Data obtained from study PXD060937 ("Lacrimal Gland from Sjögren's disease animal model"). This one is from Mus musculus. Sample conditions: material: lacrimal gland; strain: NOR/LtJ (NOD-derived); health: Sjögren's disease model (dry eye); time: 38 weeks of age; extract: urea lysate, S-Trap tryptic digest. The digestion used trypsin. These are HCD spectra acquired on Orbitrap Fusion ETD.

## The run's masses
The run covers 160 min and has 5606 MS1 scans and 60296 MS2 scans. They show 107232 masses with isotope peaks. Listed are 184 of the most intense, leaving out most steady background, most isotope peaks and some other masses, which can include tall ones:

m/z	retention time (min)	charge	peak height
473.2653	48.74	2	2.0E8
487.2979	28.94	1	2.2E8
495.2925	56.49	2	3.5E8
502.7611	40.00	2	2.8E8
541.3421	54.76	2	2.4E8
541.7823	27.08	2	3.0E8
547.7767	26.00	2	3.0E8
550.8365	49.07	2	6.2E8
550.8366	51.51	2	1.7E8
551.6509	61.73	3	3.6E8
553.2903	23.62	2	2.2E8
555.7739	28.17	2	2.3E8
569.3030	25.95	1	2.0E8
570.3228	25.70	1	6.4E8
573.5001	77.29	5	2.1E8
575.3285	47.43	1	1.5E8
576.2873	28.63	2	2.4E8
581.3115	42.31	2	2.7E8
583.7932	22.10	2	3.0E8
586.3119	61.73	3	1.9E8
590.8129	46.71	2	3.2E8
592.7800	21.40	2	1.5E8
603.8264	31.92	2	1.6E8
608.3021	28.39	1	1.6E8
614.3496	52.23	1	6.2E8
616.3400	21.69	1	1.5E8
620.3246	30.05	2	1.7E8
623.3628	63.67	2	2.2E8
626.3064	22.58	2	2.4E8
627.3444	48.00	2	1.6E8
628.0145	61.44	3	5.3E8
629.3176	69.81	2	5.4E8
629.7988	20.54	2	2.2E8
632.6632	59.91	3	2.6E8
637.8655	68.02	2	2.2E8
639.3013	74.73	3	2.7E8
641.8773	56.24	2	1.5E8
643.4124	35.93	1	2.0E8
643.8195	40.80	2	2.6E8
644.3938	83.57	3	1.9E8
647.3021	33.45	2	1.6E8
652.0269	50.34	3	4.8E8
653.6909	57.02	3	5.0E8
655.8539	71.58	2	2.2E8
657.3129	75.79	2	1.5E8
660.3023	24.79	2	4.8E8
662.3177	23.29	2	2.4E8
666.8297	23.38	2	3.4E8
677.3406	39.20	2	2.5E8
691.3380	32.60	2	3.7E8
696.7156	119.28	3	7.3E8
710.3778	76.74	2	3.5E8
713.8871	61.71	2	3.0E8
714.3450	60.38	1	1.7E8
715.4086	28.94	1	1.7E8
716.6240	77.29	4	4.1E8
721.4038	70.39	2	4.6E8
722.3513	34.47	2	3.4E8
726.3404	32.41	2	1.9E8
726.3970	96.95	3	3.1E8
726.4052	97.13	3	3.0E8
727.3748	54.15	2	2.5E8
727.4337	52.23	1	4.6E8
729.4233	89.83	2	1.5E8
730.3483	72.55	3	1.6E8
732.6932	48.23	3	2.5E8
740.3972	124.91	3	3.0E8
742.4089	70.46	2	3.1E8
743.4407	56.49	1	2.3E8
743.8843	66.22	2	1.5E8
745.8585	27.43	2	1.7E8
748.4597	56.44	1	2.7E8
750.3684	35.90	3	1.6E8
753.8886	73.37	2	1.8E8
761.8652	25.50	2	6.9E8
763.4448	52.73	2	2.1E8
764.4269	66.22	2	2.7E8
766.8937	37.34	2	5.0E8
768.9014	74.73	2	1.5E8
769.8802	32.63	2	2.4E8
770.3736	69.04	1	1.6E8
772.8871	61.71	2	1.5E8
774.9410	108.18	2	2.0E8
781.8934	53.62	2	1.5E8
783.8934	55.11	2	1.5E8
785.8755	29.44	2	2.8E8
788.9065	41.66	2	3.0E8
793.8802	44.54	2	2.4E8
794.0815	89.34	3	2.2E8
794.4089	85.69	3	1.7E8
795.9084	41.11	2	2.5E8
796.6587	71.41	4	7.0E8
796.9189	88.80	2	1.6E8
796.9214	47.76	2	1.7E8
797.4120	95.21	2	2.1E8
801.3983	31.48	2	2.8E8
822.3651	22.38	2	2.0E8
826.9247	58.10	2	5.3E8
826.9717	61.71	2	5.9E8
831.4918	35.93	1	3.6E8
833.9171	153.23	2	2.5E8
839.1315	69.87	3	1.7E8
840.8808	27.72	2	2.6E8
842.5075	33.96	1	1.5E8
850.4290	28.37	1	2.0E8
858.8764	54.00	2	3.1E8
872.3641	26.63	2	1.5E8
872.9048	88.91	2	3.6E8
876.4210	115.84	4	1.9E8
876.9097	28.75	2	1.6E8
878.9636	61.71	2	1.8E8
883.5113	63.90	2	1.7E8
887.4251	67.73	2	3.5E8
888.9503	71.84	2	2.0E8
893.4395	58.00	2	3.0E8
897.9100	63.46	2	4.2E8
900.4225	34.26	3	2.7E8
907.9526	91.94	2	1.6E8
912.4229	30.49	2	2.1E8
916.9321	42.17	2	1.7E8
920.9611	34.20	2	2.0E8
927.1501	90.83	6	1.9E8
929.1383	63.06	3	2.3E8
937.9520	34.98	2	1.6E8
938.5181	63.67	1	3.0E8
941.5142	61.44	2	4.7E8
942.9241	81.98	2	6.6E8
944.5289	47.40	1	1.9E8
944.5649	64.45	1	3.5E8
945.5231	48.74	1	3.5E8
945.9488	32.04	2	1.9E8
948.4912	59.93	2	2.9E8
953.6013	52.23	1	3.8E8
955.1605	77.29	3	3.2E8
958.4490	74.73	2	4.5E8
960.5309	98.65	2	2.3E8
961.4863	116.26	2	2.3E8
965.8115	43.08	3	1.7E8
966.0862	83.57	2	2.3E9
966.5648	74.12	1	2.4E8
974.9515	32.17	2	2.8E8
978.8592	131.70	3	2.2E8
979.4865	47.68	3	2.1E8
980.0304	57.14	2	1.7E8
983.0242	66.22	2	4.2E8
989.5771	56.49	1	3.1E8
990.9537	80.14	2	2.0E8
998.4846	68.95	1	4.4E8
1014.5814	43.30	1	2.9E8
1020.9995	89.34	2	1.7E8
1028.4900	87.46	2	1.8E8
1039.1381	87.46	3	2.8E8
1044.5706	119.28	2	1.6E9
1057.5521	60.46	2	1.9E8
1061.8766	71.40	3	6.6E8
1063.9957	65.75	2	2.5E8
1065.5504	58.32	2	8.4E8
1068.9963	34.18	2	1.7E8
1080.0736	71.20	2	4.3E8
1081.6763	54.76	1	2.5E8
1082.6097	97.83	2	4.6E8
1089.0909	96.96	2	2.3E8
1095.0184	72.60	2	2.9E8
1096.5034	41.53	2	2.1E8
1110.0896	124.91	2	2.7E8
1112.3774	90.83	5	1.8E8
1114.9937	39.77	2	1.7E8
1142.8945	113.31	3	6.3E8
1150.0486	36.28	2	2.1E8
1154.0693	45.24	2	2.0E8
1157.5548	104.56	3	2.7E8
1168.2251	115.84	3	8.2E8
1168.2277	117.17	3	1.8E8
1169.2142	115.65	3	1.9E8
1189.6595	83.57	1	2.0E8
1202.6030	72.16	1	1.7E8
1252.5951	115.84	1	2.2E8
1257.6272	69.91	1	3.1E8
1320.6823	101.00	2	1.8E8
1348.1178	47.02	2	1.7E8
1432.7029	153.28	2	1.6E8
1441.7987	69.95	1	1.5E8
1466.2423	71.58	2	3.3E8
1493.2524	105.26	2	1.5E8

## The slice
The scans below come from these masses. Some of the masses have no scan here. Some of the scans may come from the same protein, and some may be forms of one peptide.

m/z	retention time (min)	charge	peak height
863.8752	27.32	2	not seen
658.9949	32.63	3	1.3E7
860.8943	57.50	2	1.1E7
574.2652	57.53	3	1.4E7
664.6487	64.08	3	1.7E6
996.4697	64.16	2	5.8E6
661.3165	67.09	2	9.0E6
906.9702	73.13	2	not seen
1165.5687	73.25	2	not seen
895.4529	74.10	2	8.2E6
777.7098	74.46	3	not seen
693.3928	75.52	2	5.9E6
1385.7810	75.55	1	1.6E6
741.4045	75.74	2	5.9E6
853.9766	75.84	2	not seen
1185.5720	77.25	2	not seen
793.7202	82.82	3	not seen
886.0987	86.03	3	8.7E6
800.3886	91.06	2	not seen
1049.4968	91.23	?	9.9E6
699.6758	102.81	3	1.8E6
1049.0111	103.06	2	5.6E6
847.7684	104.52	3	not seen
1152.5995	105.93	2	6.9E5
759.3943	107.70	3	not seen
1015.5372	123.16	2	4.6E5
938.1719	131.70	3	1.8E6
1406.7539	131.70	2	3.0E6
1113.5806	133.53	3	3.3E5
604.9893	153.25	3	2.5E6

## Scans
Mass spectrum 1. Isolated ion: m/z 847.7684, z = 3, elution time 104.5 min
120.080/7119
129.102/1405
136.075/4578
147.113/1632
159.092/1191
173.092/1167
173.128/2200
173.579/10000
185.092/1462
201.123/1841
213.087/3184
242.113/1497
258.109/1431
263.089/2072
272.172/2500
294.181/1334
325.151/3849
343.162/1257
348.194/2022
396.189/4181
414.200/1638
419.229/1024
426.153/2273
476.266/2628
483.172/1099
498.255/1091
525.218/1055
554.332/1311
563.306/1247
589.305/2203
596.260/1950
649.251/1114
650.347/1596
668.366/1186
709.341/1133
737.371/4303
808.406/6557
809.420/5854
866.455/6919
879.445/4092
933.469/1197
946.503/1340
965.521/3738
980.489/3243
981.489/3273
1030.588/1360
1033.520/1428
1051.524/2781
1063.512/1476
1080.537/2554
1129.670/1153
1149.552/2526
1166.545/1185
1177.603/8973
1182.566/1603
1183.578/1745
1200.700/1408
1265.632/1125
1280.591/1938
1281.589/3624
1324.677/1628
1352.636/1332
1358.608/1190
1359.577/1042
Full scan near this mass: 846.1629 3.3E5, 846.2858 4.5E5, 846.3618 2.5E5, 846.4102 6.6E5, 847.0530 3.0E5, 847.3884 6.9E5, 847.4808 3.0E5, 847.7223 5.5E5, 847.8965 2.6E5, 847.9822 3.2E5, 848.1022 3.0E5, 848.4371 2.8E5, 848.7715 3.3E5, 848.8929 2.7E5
Possible peptides: {"SLFAMPETGIGLFPDVGGGYFLPR": "90%"}
Protein: 3-hydroxyisobutyryl-CoA hydrolase, mitochondrial (Hibch, Q8QZS1)
Explained peaks: 1177.603 = y11; 120.080 = immonium F; 866.455 = y8; 136.075 = immonium Y; 965.521 = y9; 1080.537 = y10; 272.172 = y2; 589.305 = y11^2+; 173.128 = a2; 348.194 = b3; 201.123 = b2; 1324.677 = y12; 1063.512 = y10-NH3; 498.255 = int PETGI; 419.229 = b4
Likely also present: LC(mmts)YVALDFEQEMATAASSSSLEK (3+), giving 147.113 = y1; 263.089 = b2; 426.153 = b3; 525.218 = b4; 563.306 = y5; 596.260 = b5; 709.341 = b6; 737.371 = y7; 808.406 = y8; 879.445 = y9; 980.489 = y10; 1051.524 = y11; 1182.566 = y12

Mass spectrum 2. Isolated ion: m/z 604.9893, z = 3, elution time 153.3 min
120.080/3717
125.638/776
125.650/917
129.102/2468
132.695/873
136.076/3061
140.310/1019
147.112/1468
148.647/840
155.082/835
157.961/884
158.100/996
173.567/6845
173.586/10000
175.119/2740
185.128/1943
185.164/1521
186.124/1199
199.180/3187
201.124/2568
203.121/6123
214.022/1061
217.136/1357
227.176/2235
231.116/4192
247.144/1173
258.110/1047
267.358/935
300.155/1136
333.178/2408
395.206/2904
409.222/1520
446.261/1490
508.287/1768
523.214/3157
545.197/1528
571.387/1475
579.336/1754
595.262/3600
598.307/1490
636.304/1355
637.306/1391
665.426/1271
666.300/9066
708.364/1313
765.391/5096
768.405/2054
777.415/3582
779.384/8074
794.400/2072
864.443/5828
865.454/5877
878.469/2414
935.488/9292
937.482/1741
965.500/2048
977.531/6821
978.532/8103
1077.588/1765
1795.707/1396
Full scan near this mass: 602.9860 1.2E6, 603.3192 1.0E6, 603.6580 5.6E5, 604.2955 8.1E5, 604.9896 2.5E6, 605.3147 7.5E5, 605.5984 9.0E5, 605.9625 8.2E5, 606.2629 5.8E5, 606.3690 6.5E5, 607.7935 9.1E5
Possible peptides: {"VSHALAEGLGVIAC(mmts)IGEK": "90%"}
Protein: Triosephosphate isomerase (Tpi1, P17751)
Explained peaks: 935.488 = b10; 666.300 = y6; 779.384 = y7; 765.391 = b8; 595.262 = y5; 395.206 = b4; 129.102 = y1-H2O; 878.469 = b9; 333.178 = y3; 508.287 = b5; 579.336 = b6; 409.222 = int SHAL; 446.261 = y4; 147.112 = y1; 708.364 = b7; 300.155 = int EGL; 258.110 = int AEG

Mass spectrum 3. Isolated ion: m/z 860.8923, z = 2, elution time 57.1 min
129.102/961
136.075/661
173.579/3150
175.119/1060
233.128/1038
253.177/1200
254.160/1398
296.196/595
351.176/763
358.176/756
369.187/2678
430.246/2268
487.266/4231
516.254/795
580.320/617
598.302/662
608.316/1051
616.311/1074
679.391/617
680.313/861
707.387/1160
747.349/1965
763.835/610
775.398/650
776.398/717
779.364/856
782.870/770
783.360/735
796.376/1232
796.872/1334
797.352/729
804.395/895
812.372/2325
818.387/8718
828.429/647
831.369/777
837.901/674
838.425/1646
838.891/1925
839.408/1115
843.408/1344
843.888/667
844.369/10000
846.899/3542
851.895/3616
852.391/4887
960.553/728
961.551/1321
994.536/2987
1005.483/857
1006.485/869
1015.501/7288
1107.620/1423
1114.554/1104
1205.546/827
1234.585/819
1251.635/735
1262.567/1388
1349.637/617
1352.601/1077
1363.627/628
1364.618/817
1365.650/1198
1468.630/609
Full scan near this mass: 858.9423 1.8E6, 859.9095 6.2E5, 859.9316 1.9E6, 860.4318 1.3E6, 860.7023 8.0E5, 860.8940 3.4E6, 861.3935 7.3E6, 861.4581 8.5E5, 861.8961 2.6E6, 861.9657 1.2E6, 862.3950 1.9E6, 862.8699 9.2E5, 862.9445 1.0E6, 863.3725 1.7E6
Possible peptides: {"(ac)-M(ox)KPTQAQMAPAMDSR": "90%"}
Protein: Solute carrier family 25 member 34 (Slc25a34, A2ADF7)
Explained peaks: 852.391 = prec-NH3^2+; 851.895 = prec-H2O^2+; 747.349 = y7; 843.408 = b7; 175.119 = y1; 1205.546 = y11; 516.254 = b4

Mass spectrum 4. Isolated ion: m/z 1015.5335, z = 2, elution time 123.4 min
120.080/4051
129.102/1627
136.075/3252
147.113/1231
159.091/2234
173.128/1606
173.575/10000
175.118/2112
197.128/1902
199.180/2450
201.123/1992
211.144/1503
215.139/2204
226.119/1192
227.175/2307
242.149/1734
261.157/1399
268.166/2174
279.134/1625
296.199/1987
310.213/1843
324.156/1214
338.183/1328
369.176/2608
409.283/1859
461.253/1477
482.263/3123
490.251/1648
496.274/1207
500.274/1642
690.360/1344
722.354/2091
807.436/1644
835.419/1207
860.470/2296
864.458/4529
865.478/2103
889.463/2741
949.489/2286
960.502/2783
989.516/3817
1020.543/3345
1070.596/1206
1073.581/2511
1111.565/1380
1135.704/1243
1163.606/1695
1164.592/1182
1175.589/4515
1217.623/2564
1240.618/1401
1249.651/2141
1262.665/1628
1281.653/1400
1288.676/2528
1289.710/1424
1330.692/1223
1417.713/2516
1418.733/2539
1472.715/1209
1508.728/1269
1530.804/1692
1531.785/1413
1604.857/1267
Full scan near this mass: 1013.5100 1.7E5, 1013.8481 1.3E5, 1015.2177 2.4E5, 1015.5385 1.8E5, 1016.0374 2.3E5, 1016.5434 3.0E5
Possible peptides: {"N(deam)GLTLIELWEGLTVDDIK": "98%"}
Protein: Succinyl-CoA:3-ketoacid coenzyme A transferase 1, mitochondrial (Oxct1, Q9D0K2)
Explained peaks: 864.458 = y15-NH3^2+; 1175.589 = y10; 989.516 = y9; 482.263 = b5-H2O; 369.176 = b4-H2O; 1288.676 = y11; 1417.713 = y12; 860.470 = y8; 159.091 = immonium W; 1530.804 = y13; 490.251 = y4; 500.274 = b5; 129.102 = y1-H2O; 690.360 = y6; 147.113 = y1

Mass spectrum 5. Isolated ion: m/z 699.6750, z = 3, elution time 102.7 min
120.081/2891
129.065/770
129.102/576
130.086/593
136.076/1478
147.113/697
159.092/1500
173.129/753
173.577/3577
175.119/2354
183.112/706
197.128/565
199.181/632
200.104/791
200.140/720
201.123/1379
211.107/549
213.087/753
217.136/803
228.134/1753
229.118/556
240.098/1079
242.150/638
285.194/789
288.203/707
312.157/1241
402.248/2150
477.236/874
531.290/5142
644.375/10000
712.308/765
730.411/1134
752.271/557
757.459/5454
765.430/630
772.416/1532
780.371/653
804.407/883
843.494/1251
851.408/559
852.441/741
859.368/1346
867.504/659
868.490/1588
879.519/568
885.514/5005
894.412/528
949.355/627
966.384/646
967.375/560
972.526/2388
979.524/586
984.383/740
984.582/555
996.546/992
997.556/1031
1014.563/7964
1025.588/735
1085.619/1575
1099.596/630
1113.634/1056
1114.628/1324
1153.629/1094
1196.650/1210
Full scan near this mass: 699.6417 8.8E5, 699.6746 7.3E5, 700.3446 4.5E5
Possible peptides: {"INSC(mmts)FSANTVEQIIENLR": "99%"}
Protein: 3-hydroxyisobutyryl-CoA hydrolase, mitochondrial (Hibch, Q8QZS1)
Explained peaks: 644.375 = y5; 1014.563 = y8; 757.459 = y6; 531.290 = y4; 885.514 = y7; 120.081 = immonium F; 175.119 = y1; 402.248 = y3; 228.134 = b2; 868.490 = y7-NH3; 201.123 = int TV; 1114.628 = y9 13C; 1196.650 = y10-H2O; 1113.634 = y9; 997.556 = y8-H2O 13C; 996.546 = y8-H2O; 173.129 = int TV-CO; 984.383 = b9; 200.140 = a2; 288.203 = y2; 183.112 = int TV-H2O; 867.504 = y7-H2O; 966.384 = b9-H2O; 242.150 = int QI; 967.375 = b9-NH3; 752.271 = b7-NH3; 229.118 = int VE; 211.107 = b2-NH3

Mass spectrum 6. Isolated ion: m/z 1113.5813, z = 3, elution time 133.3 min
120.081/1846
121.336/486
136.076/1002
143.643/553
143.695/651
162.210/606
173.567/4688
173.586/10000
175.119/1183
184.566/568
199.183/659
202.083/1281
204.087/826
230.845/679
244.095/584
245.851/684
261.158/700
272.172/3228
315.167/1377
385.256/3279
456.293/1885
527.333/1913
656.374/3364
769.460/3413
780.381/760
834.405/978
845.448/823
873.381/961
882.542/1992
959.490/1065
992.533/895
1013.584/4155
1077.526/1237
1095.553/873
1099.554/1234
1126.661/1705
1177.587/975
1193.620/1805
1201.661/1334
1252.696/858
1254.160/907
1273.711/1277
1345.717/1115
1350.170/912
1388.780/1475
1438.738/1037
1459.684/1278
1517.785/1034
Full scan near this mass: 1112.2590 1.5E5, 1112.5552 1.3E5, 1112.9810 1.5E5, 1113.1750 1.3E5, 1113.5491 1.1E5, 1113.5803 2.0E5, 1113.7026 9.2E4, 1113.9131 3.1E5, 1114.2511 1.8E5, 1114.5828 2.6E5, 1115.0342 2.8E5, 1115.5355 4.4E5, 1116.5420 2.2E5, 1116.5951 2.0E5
Possible peptides: {"SNLINEYFLVGVTEELEDFIMLLEAALPR": "99%"}
Protein: Heparan sulfate 2-O-sulfotransferase 1 (Hs2st1, Q8R3H7)
Explained peaks: 1013.584 = y9; 769.460 = y7; 656.374 = y6; 385.256 = y3; 272.172 = y2; 882.542 = y8; 527.333 = y5; 456.293 = y4; 120.081 = immonium F; 1193.620 = b10; 1126.661 = y10; 315.167 = b3; 202.083 = b2; 1077.526 = b9-NH3; 175.119 = y1; 136.076 = immonium Y; 834.405 = b7; 261.158 = int FL; 244.095 = int NE

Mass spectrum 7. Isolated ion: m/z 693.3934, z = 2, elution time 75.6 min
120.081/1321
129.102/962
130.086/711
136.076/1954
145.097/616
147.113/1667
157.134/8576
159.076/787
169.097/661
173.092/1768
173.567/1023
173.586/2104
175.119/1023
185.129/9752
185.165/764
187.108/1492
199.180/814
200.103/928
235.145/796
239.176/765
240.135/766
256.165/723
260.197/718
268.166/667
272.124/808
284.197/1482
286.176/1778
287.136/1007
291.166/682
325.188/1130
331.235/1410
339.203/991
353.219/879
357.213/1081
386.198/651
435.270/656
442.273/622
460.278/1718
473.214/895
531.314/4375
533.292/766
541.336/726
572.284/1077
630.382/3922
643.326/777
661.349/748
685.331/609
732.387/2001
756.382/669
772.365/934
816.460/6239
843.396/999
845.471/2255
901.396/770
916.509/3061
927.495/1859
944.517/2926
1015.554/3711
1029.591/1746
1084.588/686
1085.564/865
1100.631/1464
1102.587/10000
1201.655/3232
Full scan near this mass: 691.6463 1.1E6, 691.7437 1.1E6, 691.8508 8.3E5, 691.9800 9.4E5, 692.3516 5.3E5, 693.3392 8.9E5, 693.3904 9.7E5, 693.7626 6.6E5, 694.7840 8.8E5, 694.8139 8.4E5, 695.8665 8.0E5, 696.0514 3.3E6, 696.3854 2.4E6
Possible peptides: {"ALVSAQWVAEALK": "99%"}
Protein: 3-mercaptopyruvate sulfurtransferase (Mpst, Q99J99)
Explained peaks: 1102.587 = y10; 185.129 = b2; 157.134 = a2; 816.460 = y7; 531.314 = y5; 630.382 = y6; 1015.554 = y9; 1201.655 = y11; 944.517 = y8; 927.495 = y8-NH3; 460.278 = y4; 147.113 = y1; 187.108 = int VS; 284.197 = b3; 331.235 = y3; 287.136 = int SAQ; 129.102 = y1-H2O; 200.103 = int AQ; 473.214 = int SAQW; 353.219 = b4-H2O; 1085.564 = y10-NH3; 272.124 = int AEA; 159.076 = int SA; 260.197 = y2; 130.086 = y1-NH3; 1084.588 = y10-H2O; 169.097 = int VS-H2O

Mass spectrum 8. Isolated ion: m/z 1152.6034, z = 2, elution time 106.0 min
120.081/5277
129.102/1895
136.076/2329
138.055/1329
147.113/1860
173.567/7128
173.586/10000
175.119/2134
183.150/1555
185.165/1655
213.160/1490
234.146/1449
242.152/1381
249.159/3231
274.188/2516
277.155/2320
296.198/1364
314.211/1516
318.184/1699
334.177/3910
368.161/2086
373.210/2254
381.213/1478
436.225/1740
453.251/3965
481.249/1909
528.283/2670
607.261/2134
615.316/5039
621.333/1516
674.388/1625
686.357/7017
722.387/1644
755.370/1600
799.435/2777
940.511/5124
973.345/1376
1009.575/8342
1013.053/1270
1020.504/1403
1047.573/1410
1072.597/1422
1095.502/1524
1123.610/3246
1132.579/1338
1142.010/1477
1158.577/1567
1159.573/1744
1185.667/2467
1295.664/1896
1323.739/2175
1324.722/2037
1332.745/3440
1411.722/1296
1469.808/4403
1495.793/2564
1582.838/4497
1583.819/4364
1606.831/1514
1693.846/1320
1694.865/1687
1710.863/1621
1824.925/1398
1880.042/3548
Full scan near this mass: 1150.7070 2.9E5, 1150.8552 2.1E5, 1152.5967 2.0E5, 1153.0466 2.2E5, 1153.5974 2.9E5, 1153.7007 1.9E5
Possible peptides: {"LYGFLQSGDSLNPLLASFFSK": "99%"}
Protein: Serine/threonine-protein phosphatase 6 regulatory subunit 1 (Ppp6r1, Q7TSI3)
Explained peaks: 1009.575 = y9; 686.357 = y6; 120.081 = immonium F; 615.316 = y5; 1582.838 = y15; 453.251 = a4; 334.177 = b3; 1123.610 = y10; 249.159 = a2; 799.435 = y7; 528.283 = y4; 1495.793 = y14; 136.076 = immonium Y; 277.155 = b2; 1323.739 = y12; 368.161 = int YGF; 481.249 = b4; 129.102 = y1-H2O; 147.113 = y1; 318.184 = int GFL; 722.387 = b6; 1710.863 = y16; 381.213 = y3; 234.146 = y2; 1693.846 = y16-NH3

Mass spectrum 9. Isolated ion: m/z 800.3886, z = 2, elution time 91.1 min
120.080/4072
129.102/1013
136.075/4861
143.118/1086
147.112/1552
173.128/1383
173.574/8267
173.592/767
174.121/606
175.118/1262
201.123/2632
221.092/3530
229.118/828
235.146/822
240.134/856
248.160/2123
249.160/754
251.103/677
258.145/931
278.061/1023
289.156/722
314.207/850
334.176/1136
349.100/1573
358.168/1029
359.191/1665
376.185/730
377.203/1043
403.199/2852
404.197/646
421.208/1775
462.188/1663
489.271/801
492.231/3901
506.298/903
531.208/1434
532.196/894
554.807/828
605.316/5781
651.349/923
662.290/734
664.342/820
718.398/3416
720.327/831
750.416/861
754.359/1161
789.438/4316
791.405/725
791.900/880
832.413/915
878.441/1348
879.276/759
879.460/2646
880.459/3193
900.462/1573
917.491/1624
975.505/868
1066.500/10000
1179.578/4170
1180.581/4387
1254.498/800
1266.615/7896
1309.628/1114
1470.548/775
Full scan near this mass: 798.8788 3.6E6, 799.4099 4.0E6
Possible peptides: {"YGISLC(mmts)QAILDETK": "99%"}
Protein: Annexin A1 (Anxa1, P10107)
Explained peaks: 1066.500 = y9; 1266.615 = y11; 605.316 = y5; 136.075 = immonium Y; 1180.581 = y10 13C; 789.438 = y7; 1179.578 = y10; 492.231 = y4; 221.092 = b2; 718.398 = y6; 403.199 = b4-H2O; 201.123 = int IS; 248.160 = y2; 421.208 = b4; 359.191 = y3-H2O; 917.491 = y8; 349.100 = int C(mmts)QA; 900.462 = y8-NH3; 147.112 = y1; 173.128 = int IS-CO; 334.176 = b3; 377.203 = y3; 278.061 = int C(mmts)Q; 129.102 = y1-H2O; 258.145 = int GIS; 240.134 = int GIS-H2O; 314.207 = int ISL; 229.118 = int LD

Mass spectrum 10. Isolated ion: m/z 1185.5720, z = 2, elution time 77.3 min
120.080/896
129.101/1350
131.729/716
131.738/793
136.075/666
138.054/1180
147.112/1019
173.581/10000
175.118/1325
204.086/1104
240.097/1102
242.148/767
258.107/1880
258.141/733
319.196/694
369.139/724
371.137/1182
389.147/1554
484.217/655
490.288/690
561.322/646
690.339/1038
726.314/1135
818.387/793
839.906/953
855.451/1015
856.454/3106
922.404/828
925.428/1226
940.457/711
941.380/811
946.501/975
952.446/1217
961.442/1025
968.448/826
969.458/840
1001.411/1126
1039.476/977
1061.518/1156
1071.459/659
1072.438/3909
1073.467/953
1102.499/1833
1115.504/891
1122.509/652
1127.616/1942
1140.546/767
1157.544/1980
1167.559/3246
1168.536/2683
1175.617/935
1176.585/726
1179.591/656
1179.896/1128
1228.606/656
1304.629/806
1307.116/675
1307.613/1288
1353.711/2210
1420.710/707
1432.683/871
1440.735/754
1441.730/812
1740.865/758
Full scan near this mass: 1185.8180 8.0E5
Possible peptides: {"EQMIQGQDSPEPDQLLATLEK": "90%"}
Protein: Serine/threonine-protein phosphatase 6 regulatory subunit 1 (Ppp6r1, Q7TSI3)
Explained peaks: 1353.711 = y12; 1127.616 = y10; 258.107 = b2; 389.147 = b3; 129.101 = y1-H2O; 371.137 = b3-H2O; 240.097 = b2-H2O; 147.112 = y1; 1441.730 = y13 13C; 1740.865 = y16; 1440.735 = y13; 258.141 = y2-H2O; 1176.585 = prec-H2O^2+; 490.288 = y4; 484.217 = b4-H2O; 561.322 = y5

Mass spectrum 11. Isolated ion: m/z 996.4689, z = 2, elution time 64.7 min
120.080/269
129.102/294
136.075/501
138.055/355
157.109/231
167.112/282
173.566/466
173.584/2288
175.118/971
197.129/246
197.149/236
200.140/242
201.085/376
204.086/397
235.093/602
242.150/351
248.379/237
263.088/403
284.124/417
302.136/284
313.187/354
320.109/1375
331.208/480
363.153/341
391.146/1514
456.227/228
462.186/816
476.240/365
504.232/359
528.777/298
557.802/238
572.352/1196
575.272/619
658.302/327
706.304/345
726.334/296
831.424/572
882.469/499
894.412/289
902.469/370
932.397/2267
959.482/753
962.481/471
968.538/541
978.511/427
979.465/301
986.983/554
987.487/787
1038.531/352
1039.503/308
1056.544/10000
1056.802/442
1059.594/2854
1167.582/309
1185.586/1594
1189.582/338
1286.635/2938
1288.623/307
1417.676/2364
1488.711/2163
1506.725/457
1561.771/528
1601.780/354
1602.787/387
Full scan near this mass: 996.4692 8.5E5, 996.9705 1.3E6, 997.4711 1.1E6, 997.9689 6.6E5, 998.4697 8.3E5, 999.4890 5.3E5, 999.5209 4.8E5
Possible peptides: {"C(mmts)IGAIAMTEPGAGSDLQGVR": "99%"}
Protein: Long-chain specific acyl-CoA dehydrogenase, mitochondrial (Acadl, P51174)
Explained peaks: 1056.544 = y11; 1286.635 = y13; 1417.676 = y14; 1488.711 = y15; 1185.586 = y12; 391.146 = b4; 320.109 = b3; 572.352 = y5; 175.118 = y1; 959.482 = y10; 575.272 = b6; 235.093 = a2; 831.424 = y8; 331.208 = y3; 284.124 = int EPG; 263.088 = b2; 1602.787 = y16 13C; 902.469 = y9; 504.232 = b5; 1601.780 = y16; 313.187 = int GAIA; 1038.531 = y11-H2O; 242.150 = int LQ; 706.304 = b7; 363.153 = a4; 1167.582 = y12-H2O; 1039.503 = y11-NH3; 528.777 = y11^2+; 157.109 = y1-H2O

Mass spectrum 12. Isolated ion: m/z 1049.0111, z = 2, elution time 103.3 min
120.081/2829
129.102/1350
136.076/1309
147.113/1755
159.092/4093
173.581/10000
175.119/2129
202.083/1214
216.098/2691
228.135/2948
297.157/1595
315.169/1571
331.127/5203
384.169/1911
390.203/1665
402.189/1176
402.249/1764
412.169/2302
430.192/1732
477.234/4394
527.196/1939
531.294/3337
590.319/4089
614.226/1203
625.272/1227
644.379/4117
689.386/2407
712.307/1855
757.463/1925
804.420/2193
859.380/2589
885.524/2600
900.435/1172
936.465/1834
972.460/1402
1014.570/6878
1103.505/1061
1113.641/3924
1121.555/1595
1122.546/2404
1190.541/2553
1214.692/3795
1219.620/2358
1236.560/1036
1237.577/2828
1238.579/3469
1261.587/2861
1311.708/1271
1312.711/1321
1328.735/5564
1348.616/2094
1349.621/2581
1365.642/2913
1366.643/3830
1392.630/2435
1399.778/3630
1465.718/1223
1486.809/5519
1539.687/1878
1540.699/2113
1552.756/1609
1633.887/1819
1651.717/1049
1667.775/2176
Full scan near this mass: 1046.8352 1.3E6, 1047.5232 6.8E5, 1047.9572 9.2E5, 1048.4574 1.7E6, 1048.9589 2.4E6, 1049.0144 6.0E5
The same neutral mass as scan 5, at another charge. Recurring here: that scan's y1, y3, y4, y5, y6, y7, y8 and y9.
Possible peptides: {"INSC(mmts)FSANTVEQIIENLR": "99%"}
Protein: 3-hydroxyisobutyryl-CoA hydrolase, mitochondrial (Hibch, Q8QZS1)
Explained peaks: 1014.570 = y8; 1328.735 = y11; 1486.809 = y13; 644.379 = y5; 1113.641 = y9; 1214.692 = y10; 1399.778 = y12; 531.294 = y4; 228.135 = b2; 120.081 = immonium F; 885.524 = y7; 175.119 = y1; 757.463 = y6; 1633.887 = y14; 402.249 = y3; 297.157 = b3-H2O; 315.169 = b3; 1312.711 = y11-NH3 13C; 1311.708 = y11-NH3
Likely also present: EGGWDSVQDWMDVLSGGEK (2+), giving 147.113 = y1; 390.203 = y4; 477.234 = y5; 590.319 = y6; 689.386 = y7; 804.420 = y8

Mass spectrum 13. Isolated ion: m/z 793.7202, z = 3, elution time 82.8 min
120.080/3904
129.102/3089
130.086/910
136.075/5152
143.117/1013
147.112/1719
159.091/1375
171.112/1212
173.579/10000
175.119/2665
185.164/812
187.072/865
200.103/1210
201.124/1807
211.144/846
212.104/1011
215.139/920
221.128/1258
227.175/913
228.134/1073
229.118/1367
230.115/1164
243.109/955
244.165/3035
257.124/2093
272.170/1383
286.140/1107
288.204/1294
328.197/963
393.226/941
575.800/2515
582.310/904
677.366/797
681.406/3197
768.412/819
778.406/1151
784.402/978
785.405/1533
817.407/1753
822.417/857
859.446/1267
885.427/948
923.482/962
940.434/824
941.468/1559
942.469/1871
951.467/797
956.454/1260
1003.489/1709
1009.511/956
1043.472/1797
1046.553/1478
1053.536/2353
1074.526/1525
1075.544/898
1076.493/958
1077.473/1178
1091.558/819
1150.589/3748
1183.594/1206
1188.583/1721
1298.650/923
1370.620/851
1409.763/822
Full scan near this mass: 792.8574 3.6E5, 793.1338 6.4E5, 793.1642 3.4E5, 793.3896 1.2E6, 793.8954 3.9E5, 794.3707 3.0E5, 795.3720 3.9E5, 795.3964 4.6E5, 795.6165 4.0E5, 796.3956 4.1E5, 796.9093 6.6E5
Possible peptides: {"AANVPAGTEVVC(mmts)APPTAYIDFAR": "90%"}
Protein: Triosephosphate isomerase (Tpi1, P17751)
Explained peaks: 136.075 = immonium Y; 120.080 = immonium F; 1150.589 = y10; 175.119 = y1; 575.800 = y10^2+; 1053.536 = y9; 257.124 = b3; 1003.489 = y19-H2O^2+; 230.115 = int AGT; 212.104 = int AGT-H2O; 784.402 = y6; 393.226 = y3; 1370.620 = y12

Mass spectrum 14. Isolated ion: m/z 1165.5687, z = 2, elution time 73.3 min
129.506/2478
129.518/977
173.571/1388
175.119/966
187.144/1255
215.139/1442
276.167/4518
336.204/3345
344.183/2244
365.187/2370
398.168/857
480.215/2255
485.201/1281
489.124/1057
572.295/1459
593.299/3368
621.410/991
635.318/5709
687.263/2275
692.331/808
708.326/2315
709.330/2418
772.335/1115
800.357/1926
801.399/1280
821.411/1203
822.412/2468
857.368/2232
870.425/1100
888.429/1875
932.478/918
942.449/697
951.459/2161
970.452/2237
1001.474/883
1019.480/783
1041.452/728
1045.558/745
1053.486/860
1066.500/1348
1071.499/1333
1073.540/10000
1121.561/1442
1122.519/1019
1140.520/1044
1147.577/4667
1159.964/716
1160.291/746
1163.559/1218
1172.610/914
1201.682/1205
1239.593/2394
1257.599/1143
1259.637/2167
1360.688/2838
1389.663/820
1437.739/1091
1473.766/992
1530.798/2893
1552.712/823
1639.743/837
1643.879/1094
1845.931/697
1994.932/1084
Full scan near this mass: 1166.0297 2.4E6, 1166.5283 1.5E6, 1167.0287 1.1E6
Possible peptides: {"VVHC(mmts)SDLGLTSVPNNIPFDTR": "99%"}
Protein: Asporin (Aspn, Q99MQ4)
Explained peaks: 1073.540 = y9; 635.318 = y5; 276.167 = y2; 336.204 = b3; 1530.798 = y14; 1360.688 = y12; 1239.593 = b12-H2O; 687.263 = b6; 970.452 = b9; 857.368 = b8; 1259.637 = y11; 888.429 = b17-NH3^2+; 215.139 = int LT; 1066.500 = y19^2+; 1071.499 = b10; 485.201 = b4; 187.144 = int LT-CO; 1257.599 = b12; 1643.879 = y15; 1994.932 = y18; 489.124 = int HC(mmts)SD; 1140.520 = b11-H2O; 1473.766 = y13; 175.119 = y1; 1172.610 = y10; 1053.486 = b10-H2O; 1019.480 = b19-NH3^2+; 1845.931 = y17; 942.449 = a9

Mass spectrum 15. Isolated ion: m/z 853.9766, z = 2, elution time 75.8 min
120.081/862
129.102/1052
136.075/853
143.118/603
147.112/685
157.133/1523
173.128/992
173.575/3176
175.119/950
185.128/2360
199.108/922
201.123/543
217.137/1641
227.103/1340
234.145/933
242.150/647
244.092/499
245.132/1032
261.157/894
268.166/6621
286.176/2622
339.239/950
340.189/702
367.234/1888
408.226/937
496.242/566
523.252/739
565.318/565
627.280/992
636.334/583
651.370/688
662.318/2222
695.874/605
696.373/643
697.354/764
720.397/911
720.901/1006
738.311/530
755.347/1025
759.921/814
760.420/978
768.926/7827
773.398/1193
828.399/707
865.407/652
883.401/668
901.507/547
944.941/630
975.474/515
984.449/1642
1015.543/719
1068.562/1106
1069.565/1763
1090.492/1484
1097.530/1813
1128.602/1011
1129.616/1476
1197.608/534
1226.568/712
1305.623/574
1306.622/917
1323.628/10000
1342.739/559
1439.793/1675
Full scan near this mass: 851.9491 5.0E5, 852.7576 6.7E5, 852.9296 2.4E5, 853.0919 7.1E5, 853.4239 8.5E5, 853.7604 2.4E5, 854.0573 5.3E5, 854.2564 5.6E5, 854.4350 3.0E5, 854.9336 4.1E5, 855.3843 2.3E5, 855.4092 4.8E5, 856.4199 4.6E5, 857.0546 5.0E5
Possible peptides: {"GLPPTLLELHLDFNK": "99%"}
Protein: Asporin (Aspn, Q99MQ4)
Explained peaks: 768.926 = y13^2+; 268.166 = b3; 1439.793 = y12; 773.398 = y6; 129.102 = y1-H2O; 1128.602 = y9; 720.901 = y12^2+ 13C; 760.420 = y13-NH3^2+; 408.226 = y3; 720.397 = y12^2+; 261.157 = y2; 120.081 = immonium F; 759.921 = y13-H2O^2+; 523.252 = y4; 651.370 = int PPTLLE; 147.112 = y1; 143.118 = a2; 636.334 = y5; 1342.739 = y11
Likely also present: ALTVPELTQQMFDSK (2+), giving 185.128 = b2; 234.145 = y2; 286.176 = b3; 496.242 = y4; 627.280 = y5; 883.401 = y7; 984.449 = y8; 1097.530 = y9; 1226.568 = y10; 1323.628 = y11

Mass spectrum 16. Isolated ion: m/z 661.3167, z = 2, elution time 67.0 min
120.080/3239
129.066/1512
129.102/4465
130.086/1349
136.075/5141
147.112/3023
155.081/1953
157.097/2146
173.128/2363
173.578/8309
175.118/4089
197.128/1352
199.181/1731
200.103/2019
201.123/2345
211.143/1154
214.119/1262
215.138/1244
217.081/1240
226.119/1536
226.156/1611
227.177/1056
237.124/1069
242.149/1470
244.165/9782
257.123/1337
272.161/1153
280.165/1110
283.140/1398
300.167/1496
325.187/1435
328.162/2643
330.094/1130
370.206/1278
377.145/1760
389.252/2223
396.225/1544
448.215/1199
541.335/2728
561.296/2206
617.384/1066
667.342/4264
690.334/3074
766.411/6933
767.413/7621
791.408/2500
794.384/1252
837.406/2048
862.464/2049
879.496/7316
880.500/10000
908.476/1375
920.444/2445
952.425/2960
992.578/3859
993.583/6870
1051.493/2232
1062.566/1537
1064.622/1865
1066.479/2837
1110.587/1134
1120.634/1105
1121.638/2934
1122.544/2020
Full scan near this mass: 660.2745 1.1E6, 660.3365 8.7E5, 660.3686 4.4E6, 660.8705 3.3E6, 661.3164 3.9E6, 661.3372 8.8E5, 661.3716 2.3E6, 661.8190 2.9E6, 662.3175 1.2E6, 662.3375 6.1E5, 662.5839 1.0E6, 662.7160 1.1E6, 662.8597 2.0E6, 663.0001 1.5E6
Possible peptides: {"VGVNDFC(mmts)PTVPK": "99%"}
Protein: Asporin (Aspn, Q99MQ4)
Explained peaks: 244.165 = y2; 129.102 = a2; 120.080 = immonium F; 690.334 = y6; 147.112 = y1; 952.425 = y8; 1066.479 = y9; 541.335 = y5; 157.097 = b2; 837.406 = y7; 377.145 = int NDF; 226.156 = y2-H2O; 130.086 = y1-NH3; 370.206 = b4
Likely also present: GAAGALLVYDITR (2+), giving 129.066 = b2; 175.118 = y1; 200.103 = b3; 257.123 = b4; 328.162 = b5; 389.252 = y3; 667.342 = y5; 766.411 = y6; 879.496 = y7; 992.578 = y8; 1120.634 = y10

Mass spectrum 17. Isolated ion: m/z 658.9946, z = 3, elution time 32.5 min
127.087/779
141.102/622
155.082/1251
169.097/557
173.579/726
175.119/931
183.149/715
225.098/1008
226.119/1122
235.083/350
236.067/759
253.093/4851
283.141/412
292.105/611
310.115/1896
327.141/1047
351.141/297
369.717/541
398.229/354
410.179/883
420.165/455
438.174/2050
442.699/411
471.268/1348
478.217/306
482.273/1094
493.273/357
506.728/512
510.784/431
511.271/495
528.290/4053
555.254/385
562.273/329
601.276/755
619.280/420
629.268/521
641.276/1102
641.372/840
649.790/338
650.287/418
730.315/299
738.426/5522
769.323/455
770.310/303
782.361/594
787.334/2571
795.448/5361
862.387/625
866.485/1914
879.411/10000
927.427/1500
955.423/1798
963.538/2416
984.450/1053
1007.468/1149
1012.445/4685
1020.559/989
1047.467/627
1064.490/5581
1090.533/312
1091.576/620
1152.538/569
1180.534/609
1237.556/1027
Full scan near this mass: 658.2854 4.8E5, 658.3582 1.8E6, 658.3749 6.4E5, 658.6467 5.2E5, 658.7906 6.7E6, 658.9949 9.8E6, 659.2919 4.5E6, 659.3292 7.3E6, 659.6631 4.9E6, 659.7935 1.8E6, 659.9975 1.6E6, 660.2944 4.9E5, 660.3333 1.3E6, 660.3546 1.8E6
Possible peptides: {"NGDRGETGPAGPAGPIGPAGAR": "99%"}
Protein: Collagen alpha-1(I) chain (Col1a1, P11087)
Explained peaks: 738.426 = y8; 795.448 = y9; 1012.445 = b11; 528.290 = y6; 787.334 = b8; 963.538 = y11; 866.485 = y10; 955.423 = b10; 927.427 = a10; 471.268 = y5; 155.082 = int GP; 226.119 = int GPA; 482.273 = y11^2+; 984.450 = a11; 1237.556 = b14; 1020.559 = y12; 175.119 = y1; 641.372 = y7; 127.087 = int GP-CO; 141.102 = int PA-CO; 1180.534 = b13; 1152.538 = a13; 169.097 = int PA; 369.717 = y8^2+; 629.268 = b6; 506.728 = b11^2+; 769.323 = b8-H2O; 510.784 = y12^2+; 619.280 = b14^2+; 283.141 = int GPAG; 442.699 = b9^2+; 555.254 = b12^2+; 398.229 = y9^2+; 478.217 = b10^2+; 770.310 = b8-NH3; 730.315 = b7
Likely also present: DHGQPGYNSWR (2+), giving 253.093 = b2; 310.115 = b3; 438.174 = b4; 562.273 = y4; 782.361 = y6; 879.411 = y7; 1007.468 = y8; 1064.490 = y9

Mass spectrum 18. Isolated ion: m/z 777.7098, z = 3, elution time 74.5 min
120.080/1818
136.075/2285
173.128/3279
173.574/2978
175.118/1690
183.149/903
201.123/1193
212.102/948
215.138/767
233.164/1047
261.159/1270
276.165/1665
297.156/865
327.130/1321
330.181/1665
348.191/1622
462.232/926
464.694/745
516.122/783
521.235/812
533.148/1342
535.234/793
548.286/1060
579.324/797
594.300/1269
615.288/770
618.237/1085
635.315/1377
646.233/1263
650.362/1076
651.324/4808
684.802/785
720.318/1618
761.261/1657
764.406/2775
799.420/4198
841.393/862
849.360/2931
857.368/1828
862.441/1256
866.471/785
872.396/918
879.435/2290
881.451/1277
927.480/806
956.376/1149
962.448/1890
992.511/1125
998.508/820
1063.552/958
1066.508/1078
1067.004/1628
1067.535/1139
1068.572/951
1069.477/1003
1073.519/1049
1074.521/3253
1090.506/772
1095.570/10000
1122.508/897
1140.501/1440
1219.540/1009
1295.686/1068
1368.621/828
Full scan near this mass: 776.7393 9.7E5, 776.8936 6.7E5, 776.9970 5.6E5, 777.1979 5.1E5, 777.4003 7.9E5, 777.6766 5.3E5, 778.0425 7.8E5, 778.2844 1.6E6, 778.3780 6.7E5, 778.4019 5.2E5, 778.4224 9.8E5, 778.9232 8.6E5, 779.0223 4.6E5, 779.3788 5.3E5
Relative to scan 14, this peptide measures about 0.98 Da heavier. The peaks in common include that scan's b8, y1, y2 and y5. Moved by the same mass, divided by the ion's charge: scan 14's y9 to 1074.521, y19^2+ to 1067.004.
Possible peptides: {"VVHC(mmts)SDLGLTSVPN(deam)NIPFDTR": "85%"}
Protein: Asporin (Aspn, Q99MQ4)
Explained peaks: 1074.521 = y9; 962.448 = b18-NH3^2+; 857.368 = b8; 120.080 = immonium F; 175.118 = y1; 276.165 = y2; 1067.004 = y19^2+; 1140.501 = b11-H2O; 635.315 = y5; 862.441 = y7; 521.235 = y4-NH3

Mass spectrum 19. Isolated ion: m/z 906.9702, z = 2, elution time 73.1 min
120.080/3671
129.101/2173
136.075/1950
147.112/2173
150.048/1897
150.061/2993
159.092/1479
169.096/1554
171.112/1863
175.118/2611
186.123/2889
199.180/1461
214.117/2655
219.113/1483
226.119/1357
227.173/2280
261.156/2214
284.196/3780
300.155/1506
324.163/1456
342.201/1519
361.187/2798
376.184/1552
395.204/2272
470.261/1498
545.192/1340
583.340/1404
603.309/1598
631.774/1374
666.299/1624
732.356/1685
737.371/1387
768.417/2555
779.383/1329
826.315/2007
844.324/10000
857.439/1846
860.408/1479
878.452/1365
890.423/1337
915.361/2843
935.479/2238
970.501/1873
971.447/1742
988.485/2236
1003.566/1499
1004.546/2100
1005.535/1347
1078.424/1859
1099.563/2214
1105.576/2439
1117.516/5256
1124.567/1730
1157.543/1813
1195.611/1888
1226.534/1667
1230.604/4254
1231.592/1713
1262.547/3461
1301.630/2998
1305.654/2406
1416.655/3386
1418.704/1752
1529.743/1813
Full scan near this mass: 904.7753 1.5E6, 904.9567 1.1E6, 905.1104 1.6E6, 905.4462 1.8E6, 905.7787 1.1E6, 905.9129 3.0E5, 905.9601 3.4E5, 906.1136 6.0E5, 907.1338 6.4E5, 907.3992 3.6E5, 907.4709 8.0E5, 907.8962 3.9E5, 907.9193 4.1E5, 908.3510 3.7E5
Same neutral mass as scan 2, in a different charge state, but 80 min earlier. Shared peaks include scan 2's b4, b10, y1, y6 and y7.
Possible peptides: {"VSHALAEGLGVIAC(mmts)IGEK": "90%"}
Protein: Triosephosphate isomerase (Tpi1, P17751)
Explained peaks: 1105.576 = y11; 1305.654 = y13; 395.204 = b4; 935.479 = b10; 129.101 = y1-H2O; 147.112 = y1; 857.439 = y17^2+; 666.299 = y6; 169.096 = b2-H2O; 324.163 = b3; 878.452 = y8; 779.383 = y7

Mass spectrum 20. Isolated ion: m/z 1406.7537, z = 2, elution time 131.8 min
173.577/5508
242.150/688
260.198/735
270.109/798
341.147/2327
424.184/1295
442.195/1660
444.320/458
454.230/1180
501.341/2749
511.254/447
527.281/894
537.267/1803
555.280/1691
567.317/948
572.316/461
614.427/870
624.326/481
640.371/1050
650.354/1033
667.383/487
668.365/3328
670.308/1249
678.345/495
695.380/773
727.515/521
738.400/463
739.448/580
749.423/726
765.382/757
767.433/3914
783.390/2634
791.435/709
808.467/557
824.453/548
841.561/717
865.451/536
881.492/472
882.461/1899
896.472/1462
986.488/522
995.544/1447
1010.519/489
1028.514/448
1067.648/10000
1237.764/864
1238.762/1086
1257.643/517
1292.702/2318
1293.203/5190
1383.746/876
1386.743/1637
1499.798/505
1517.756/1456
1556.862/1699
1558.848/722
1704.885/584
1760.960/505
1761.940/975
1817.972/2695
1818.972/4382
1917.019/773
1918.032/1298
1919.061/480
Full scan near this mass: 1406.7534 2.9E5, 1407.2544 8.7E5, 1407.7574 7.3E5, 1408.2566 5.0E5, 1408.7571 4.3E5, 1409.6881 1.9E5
Possible peptides: {"DIPN(deam)GATLLVGGFGLC(mmts)GIPENLIGALLK": "90%"}
Protein: Succinyl-CoA:3-ketoacid coenzyme A transferase 1, mitochondrial (Oxct1, Q9D0K2)
Explained peaks: 1067.648 = y10; 1293.203 = y26^2+ 13C; 1818.972 = y18 13C; 501.341 = y5; 1817.972 = y18; 783.390 = b8; 341.147 = int PEN; 1292.702 = y26^2+; 1556.862 = y15; 555.280 = int PN(deam)GATL; 442.195 = int PN(deam)GAT; 1386.743 = y13; 896.472 = b9; 995.544 = b10; 1918.032 = y19 13C; 670.308 = b7; 454.230 = int IPEN; 1238.762 = y12 13C; 567.317 = int PENLI; 614.427 = y6; 1237.764 = y12; 270.109 = int PN(deam)G; 1917.019 = y19; 765.382 = b8-H2O; 260.198 = y2; 841.561 = y8; 242.150 = int IGA; 727.515 = y7; 1760.960 = y17; 444.320 = y4

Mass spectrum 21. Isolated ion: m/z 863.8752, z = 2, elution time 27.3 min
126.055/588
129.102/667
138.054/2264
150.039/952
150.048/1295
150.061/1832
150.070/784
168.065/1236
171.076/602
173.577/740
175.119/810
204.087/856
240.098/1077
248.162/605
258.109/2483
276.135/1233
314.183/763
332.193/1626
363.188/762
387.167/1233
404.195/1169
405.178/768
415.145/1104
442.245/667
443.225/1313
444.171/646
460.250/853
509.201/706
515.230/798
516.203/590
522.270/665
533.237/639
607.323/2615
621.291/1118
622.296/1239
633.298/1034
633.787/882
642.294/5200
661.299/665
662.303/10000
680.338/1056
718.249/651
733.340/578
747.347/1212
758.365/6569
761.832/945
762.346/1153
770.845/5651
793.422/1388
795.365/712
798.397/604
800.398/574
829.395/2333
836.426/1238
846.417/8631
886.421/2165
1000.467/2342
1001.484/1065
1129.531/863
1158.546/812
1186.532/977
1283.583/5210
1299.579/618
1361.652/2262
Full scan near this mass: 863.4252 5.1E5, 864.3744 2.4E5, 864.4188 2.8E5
Possible peptides: {"GEP(ox)GSPGENGAP(ox)GQMGPR": "40%", "GEP(ox)GSPGENGAPGQM(ox)GPR": "25%", "GEP(ox)GSPGENGAPGQMGP(ox)R": "10%"}
Protein: Collagen alpha-1(I) chain (Col1a1, P11087), if the peptide is right
Explained peaks (best match): 758.365 = y7; 770.845 = y16^2+; 1283.583 = y13; 642.294 = y13^2+; 258.109 = int P(ox)GS; 1000.467 = y10; 829.395 = y8; 886.421 = y9; 762.346 = y16-NH3^2+; 240.098 = int P(ox)GS-H2O; 633.298 = y13-H2O^2+; 1186.532 = y12; 761.832 = y16-H2O^2+; 633.787 = y13-NH3^2+; 175.119 = y1; 444.171 = b5

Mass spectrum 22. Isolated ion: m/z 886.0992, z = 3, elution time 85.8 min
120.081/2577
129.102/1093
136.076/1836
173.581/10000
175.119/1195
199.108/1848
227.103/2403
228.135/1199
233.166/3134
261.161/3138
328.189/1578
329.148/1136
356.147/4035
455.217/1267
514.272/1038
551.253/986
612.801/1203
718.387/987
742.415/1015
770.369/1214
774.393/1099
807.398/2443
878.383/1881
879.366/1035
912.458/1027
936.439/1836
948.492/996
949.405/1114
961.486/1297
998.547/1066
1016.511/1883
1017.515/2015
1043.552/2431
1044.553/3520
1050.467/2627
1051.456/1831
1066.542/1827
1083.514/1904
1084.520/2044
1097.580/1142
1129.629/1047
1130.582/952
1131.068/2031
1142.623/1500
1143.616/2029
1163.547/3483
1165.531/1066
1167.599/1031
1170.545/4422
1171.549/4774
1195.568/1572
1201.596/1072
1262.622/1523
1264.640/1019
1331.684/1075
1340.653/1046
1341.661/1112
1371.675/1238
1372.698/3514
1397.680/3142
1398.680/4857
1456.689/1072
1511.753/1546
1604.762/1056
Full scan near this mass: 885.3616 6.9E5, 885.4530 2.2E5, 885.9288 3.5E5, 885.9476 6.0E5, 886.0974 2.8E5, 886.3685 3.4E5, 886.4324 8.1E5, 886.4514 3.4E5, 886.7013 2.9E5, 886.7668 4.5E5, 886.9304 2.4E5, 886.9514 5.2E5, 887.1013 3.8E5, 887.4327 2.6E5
Possible peptides: {"VAPEEVSEVIFGHVLTAGC(mmts)GQNPTR": "90%"}
Protein: Acetyl-CoA acetyltransferase, cytosolic (Acat2, Q8CAY6)
Explained peaks: 1163.547 = y11; 1050.467 = y10; 120.081 = immonium F; 1016.511 = y19^2+; 878.383 = y8; 1262.622 = y12; 175.119 = y1; 949.405 = y9; 1456.689 = y14; 1130.582 = y21^2+
Likely also present: LFIGGLSFETTDDSLR (2+), giving 261.161 = b2; 807.398 = y7; 936.439 = y8; 1083.514 = y9; 1170.545 = y10; 1340.653 = y12; 1397.680 = y13

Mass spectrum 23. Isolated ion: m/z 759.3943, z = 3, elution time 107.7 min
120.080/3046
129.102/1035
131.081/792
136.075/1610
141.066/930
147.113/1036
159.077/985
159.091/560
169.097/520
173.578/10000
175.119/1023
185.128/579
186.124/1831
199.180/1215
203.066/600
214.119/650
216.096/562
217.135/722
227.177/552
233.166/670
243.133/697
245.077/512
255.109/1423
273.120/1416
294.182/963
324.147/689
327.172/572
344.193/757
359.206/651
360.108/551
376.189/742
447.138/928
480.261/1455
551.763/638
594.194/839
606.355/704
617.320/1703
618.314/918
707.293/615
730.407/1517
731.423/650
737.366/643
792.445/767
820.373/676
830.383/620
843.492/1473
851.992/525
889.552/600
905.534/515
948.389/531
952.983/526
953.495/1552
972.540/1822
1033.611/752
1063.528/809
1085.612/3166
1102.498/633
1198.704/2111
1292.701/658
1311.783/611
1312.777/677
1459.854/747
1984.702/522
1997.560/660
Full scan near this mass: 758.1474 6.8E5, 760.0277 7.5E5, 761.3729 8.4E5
Possible peptides: {"GTNVSDEDFLLLELLHWFK": "99%"}
Protein: Peptide-N(4)-(N-acetyl-beta-glucosaminyl)asparagine amidase (Ngly1, Q9JI78)
Explained peaks: 1085.612 = y8; 120.080 = immonium F; 1198.704 = y9; 972.540 = y7; 617.320 = y4; 730.407 = y5; 843.492 = y6; 480.261 = y3; 255.109 = b3-H2O; 273.120 = b3; 147.113 = y1; 129.102 = y1-H2O; 159.077 = b2; 294.182 = y2; 141.066 = b2-H2O; 447.138 = int SDED; 131.081 = a2; 376.189 = int DFL; 1312.777 = y10 13C; 1311.783 = y10; 159.091 = immonium W

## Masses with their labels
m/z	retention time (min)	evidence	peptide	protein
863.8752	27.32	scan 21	GEP(ox)GSPGENGAP(ox)GQMGPR (only a guess)	Col1a1, if the peptide is right
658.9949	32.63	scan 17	NGDRGETGPAGPAGPIGPAGAR	Col1a1
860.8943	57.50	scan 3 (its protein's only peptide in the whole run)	(ac)-M(ox)KPTQAQMAPAMDSR	Slc25a34 (rests on one peptide)
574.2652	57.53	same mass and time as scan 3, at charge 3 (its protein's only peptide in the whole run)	(ac)-M(ox)KPTQAQMAPAMDSR	Slc25a34 (rests on one peptide)
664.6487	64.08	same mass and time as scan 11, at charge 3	C(mmts)IGAIAMTEPGAGSDLQGVR	Acadl
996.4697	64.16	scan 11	C(mmts)IGAIAMTEPGAGSDLQGVR	Acadl
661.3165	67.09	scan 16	VGVNDFC(mmts)PTVPK	Aspn
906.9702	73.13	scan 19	VSHALAEGLGVIAC(mmts)IGEK	Tpi1
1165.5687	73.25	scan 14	VVHC(mmts)SDLGLTSVPNNIPFDTR	Aspn
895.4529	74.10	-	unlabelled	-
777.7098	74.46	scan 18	VVHC(mmts)SDLGLTSVPN(deam)NIPFDTR	Aspn
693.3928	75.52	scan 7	ALVSAQWVAEALK	Mpst
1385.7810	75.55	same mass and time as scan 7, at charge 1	ALVSAQWVAEALK	Mpst
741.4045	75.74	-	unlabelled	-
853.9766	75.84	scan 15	GLPPTLLELHLDFNK	Aspn
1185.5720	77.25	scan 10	EQMIQGQDSPEPDQLLATLEK	Ppp6r1
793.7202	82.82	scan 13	AANVPAGTEVVC(mmts)APPTAYIDFAR	Tpi1
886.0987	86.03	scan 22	VAPEEVSEVIFGHVLTAGC(mmts)GQNPTR	Acat2
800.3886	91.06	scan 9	YGISLC(mmts)QAILDETK	Anxa1
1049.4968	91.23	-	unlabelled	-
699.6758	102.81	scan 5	INSC(mmts)FSANTVEQIIENLR	Hibch
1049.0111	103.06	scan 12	INSC(mmts)FSANTVEQIIENLR	Hibch
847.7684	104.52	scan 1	SLFAMPETGIGLFPDVGGGYFLPR	Hibch
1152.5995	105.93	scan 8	LYGFLQSGDSLNPLLASFFSK	Ppp6r1
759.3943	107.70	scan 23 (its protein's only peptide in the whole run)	GTNVSDEDFLLLELLHWFK	Ngly1 (rests on one peptide)
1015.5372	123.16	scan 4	N(deam)GLTLIELWEGLTVDDIK	Oxct1
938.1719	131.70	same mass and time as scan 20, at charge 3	DIPN(deam)GATLLVGGFGLC(mmts)GIPENLIGALLK	Oxct1
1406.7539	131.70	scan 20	DIPN(deam)GATLLVGGFGLC(mmts)GIPENLIGALLK	Oxct1
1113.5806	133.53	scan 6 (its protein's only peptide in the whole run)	SNLINEYFLVGVTEELEDFIMLLEAALPR	Hs2st1 (rests on one peptide)
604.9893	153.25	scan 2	VSHALAEGLGVIAC(mmts)IGEK	Tpi1

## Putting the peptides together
- Scans 1, 5 and 12: 2 peptides of 3-hydroxyisobutyryl-CoA hydrolase, mitochondrial (Hibch, Q8QZS1). These scans cover residues 162-185 and 267-284 of its 385 residues.
- Scans 2, 13 and 19: 2 peptides of Triosephosphate isomerase (Tpi1, P17751). These scans cover residues 31-53 and 114-131 of its 249 residues.
- Scans 4 and 20: 2 peptides of Succinyl-CoA:3-ketoacid coenzyme A transferase 1, mitochondrial (Oxct1, Q9D0K2). These scans cover residues 52-79 and 482-499 of its 520 residues.
- Scans 8 and 10: 2 peptides of Serine/threonine-protein phosphatase 6 regulatory subunit 1 (Ppp6r1, Q7TSI3). These scans cover residues 106-126 and 224-244 of its 856 residues.
- Scans 14, 15, 16 and 18: 3 peptides of Asporin (Aspn, Q99MQ4). These scans cover residues 78-98, 231-245 and 320-331 of its 373 residues.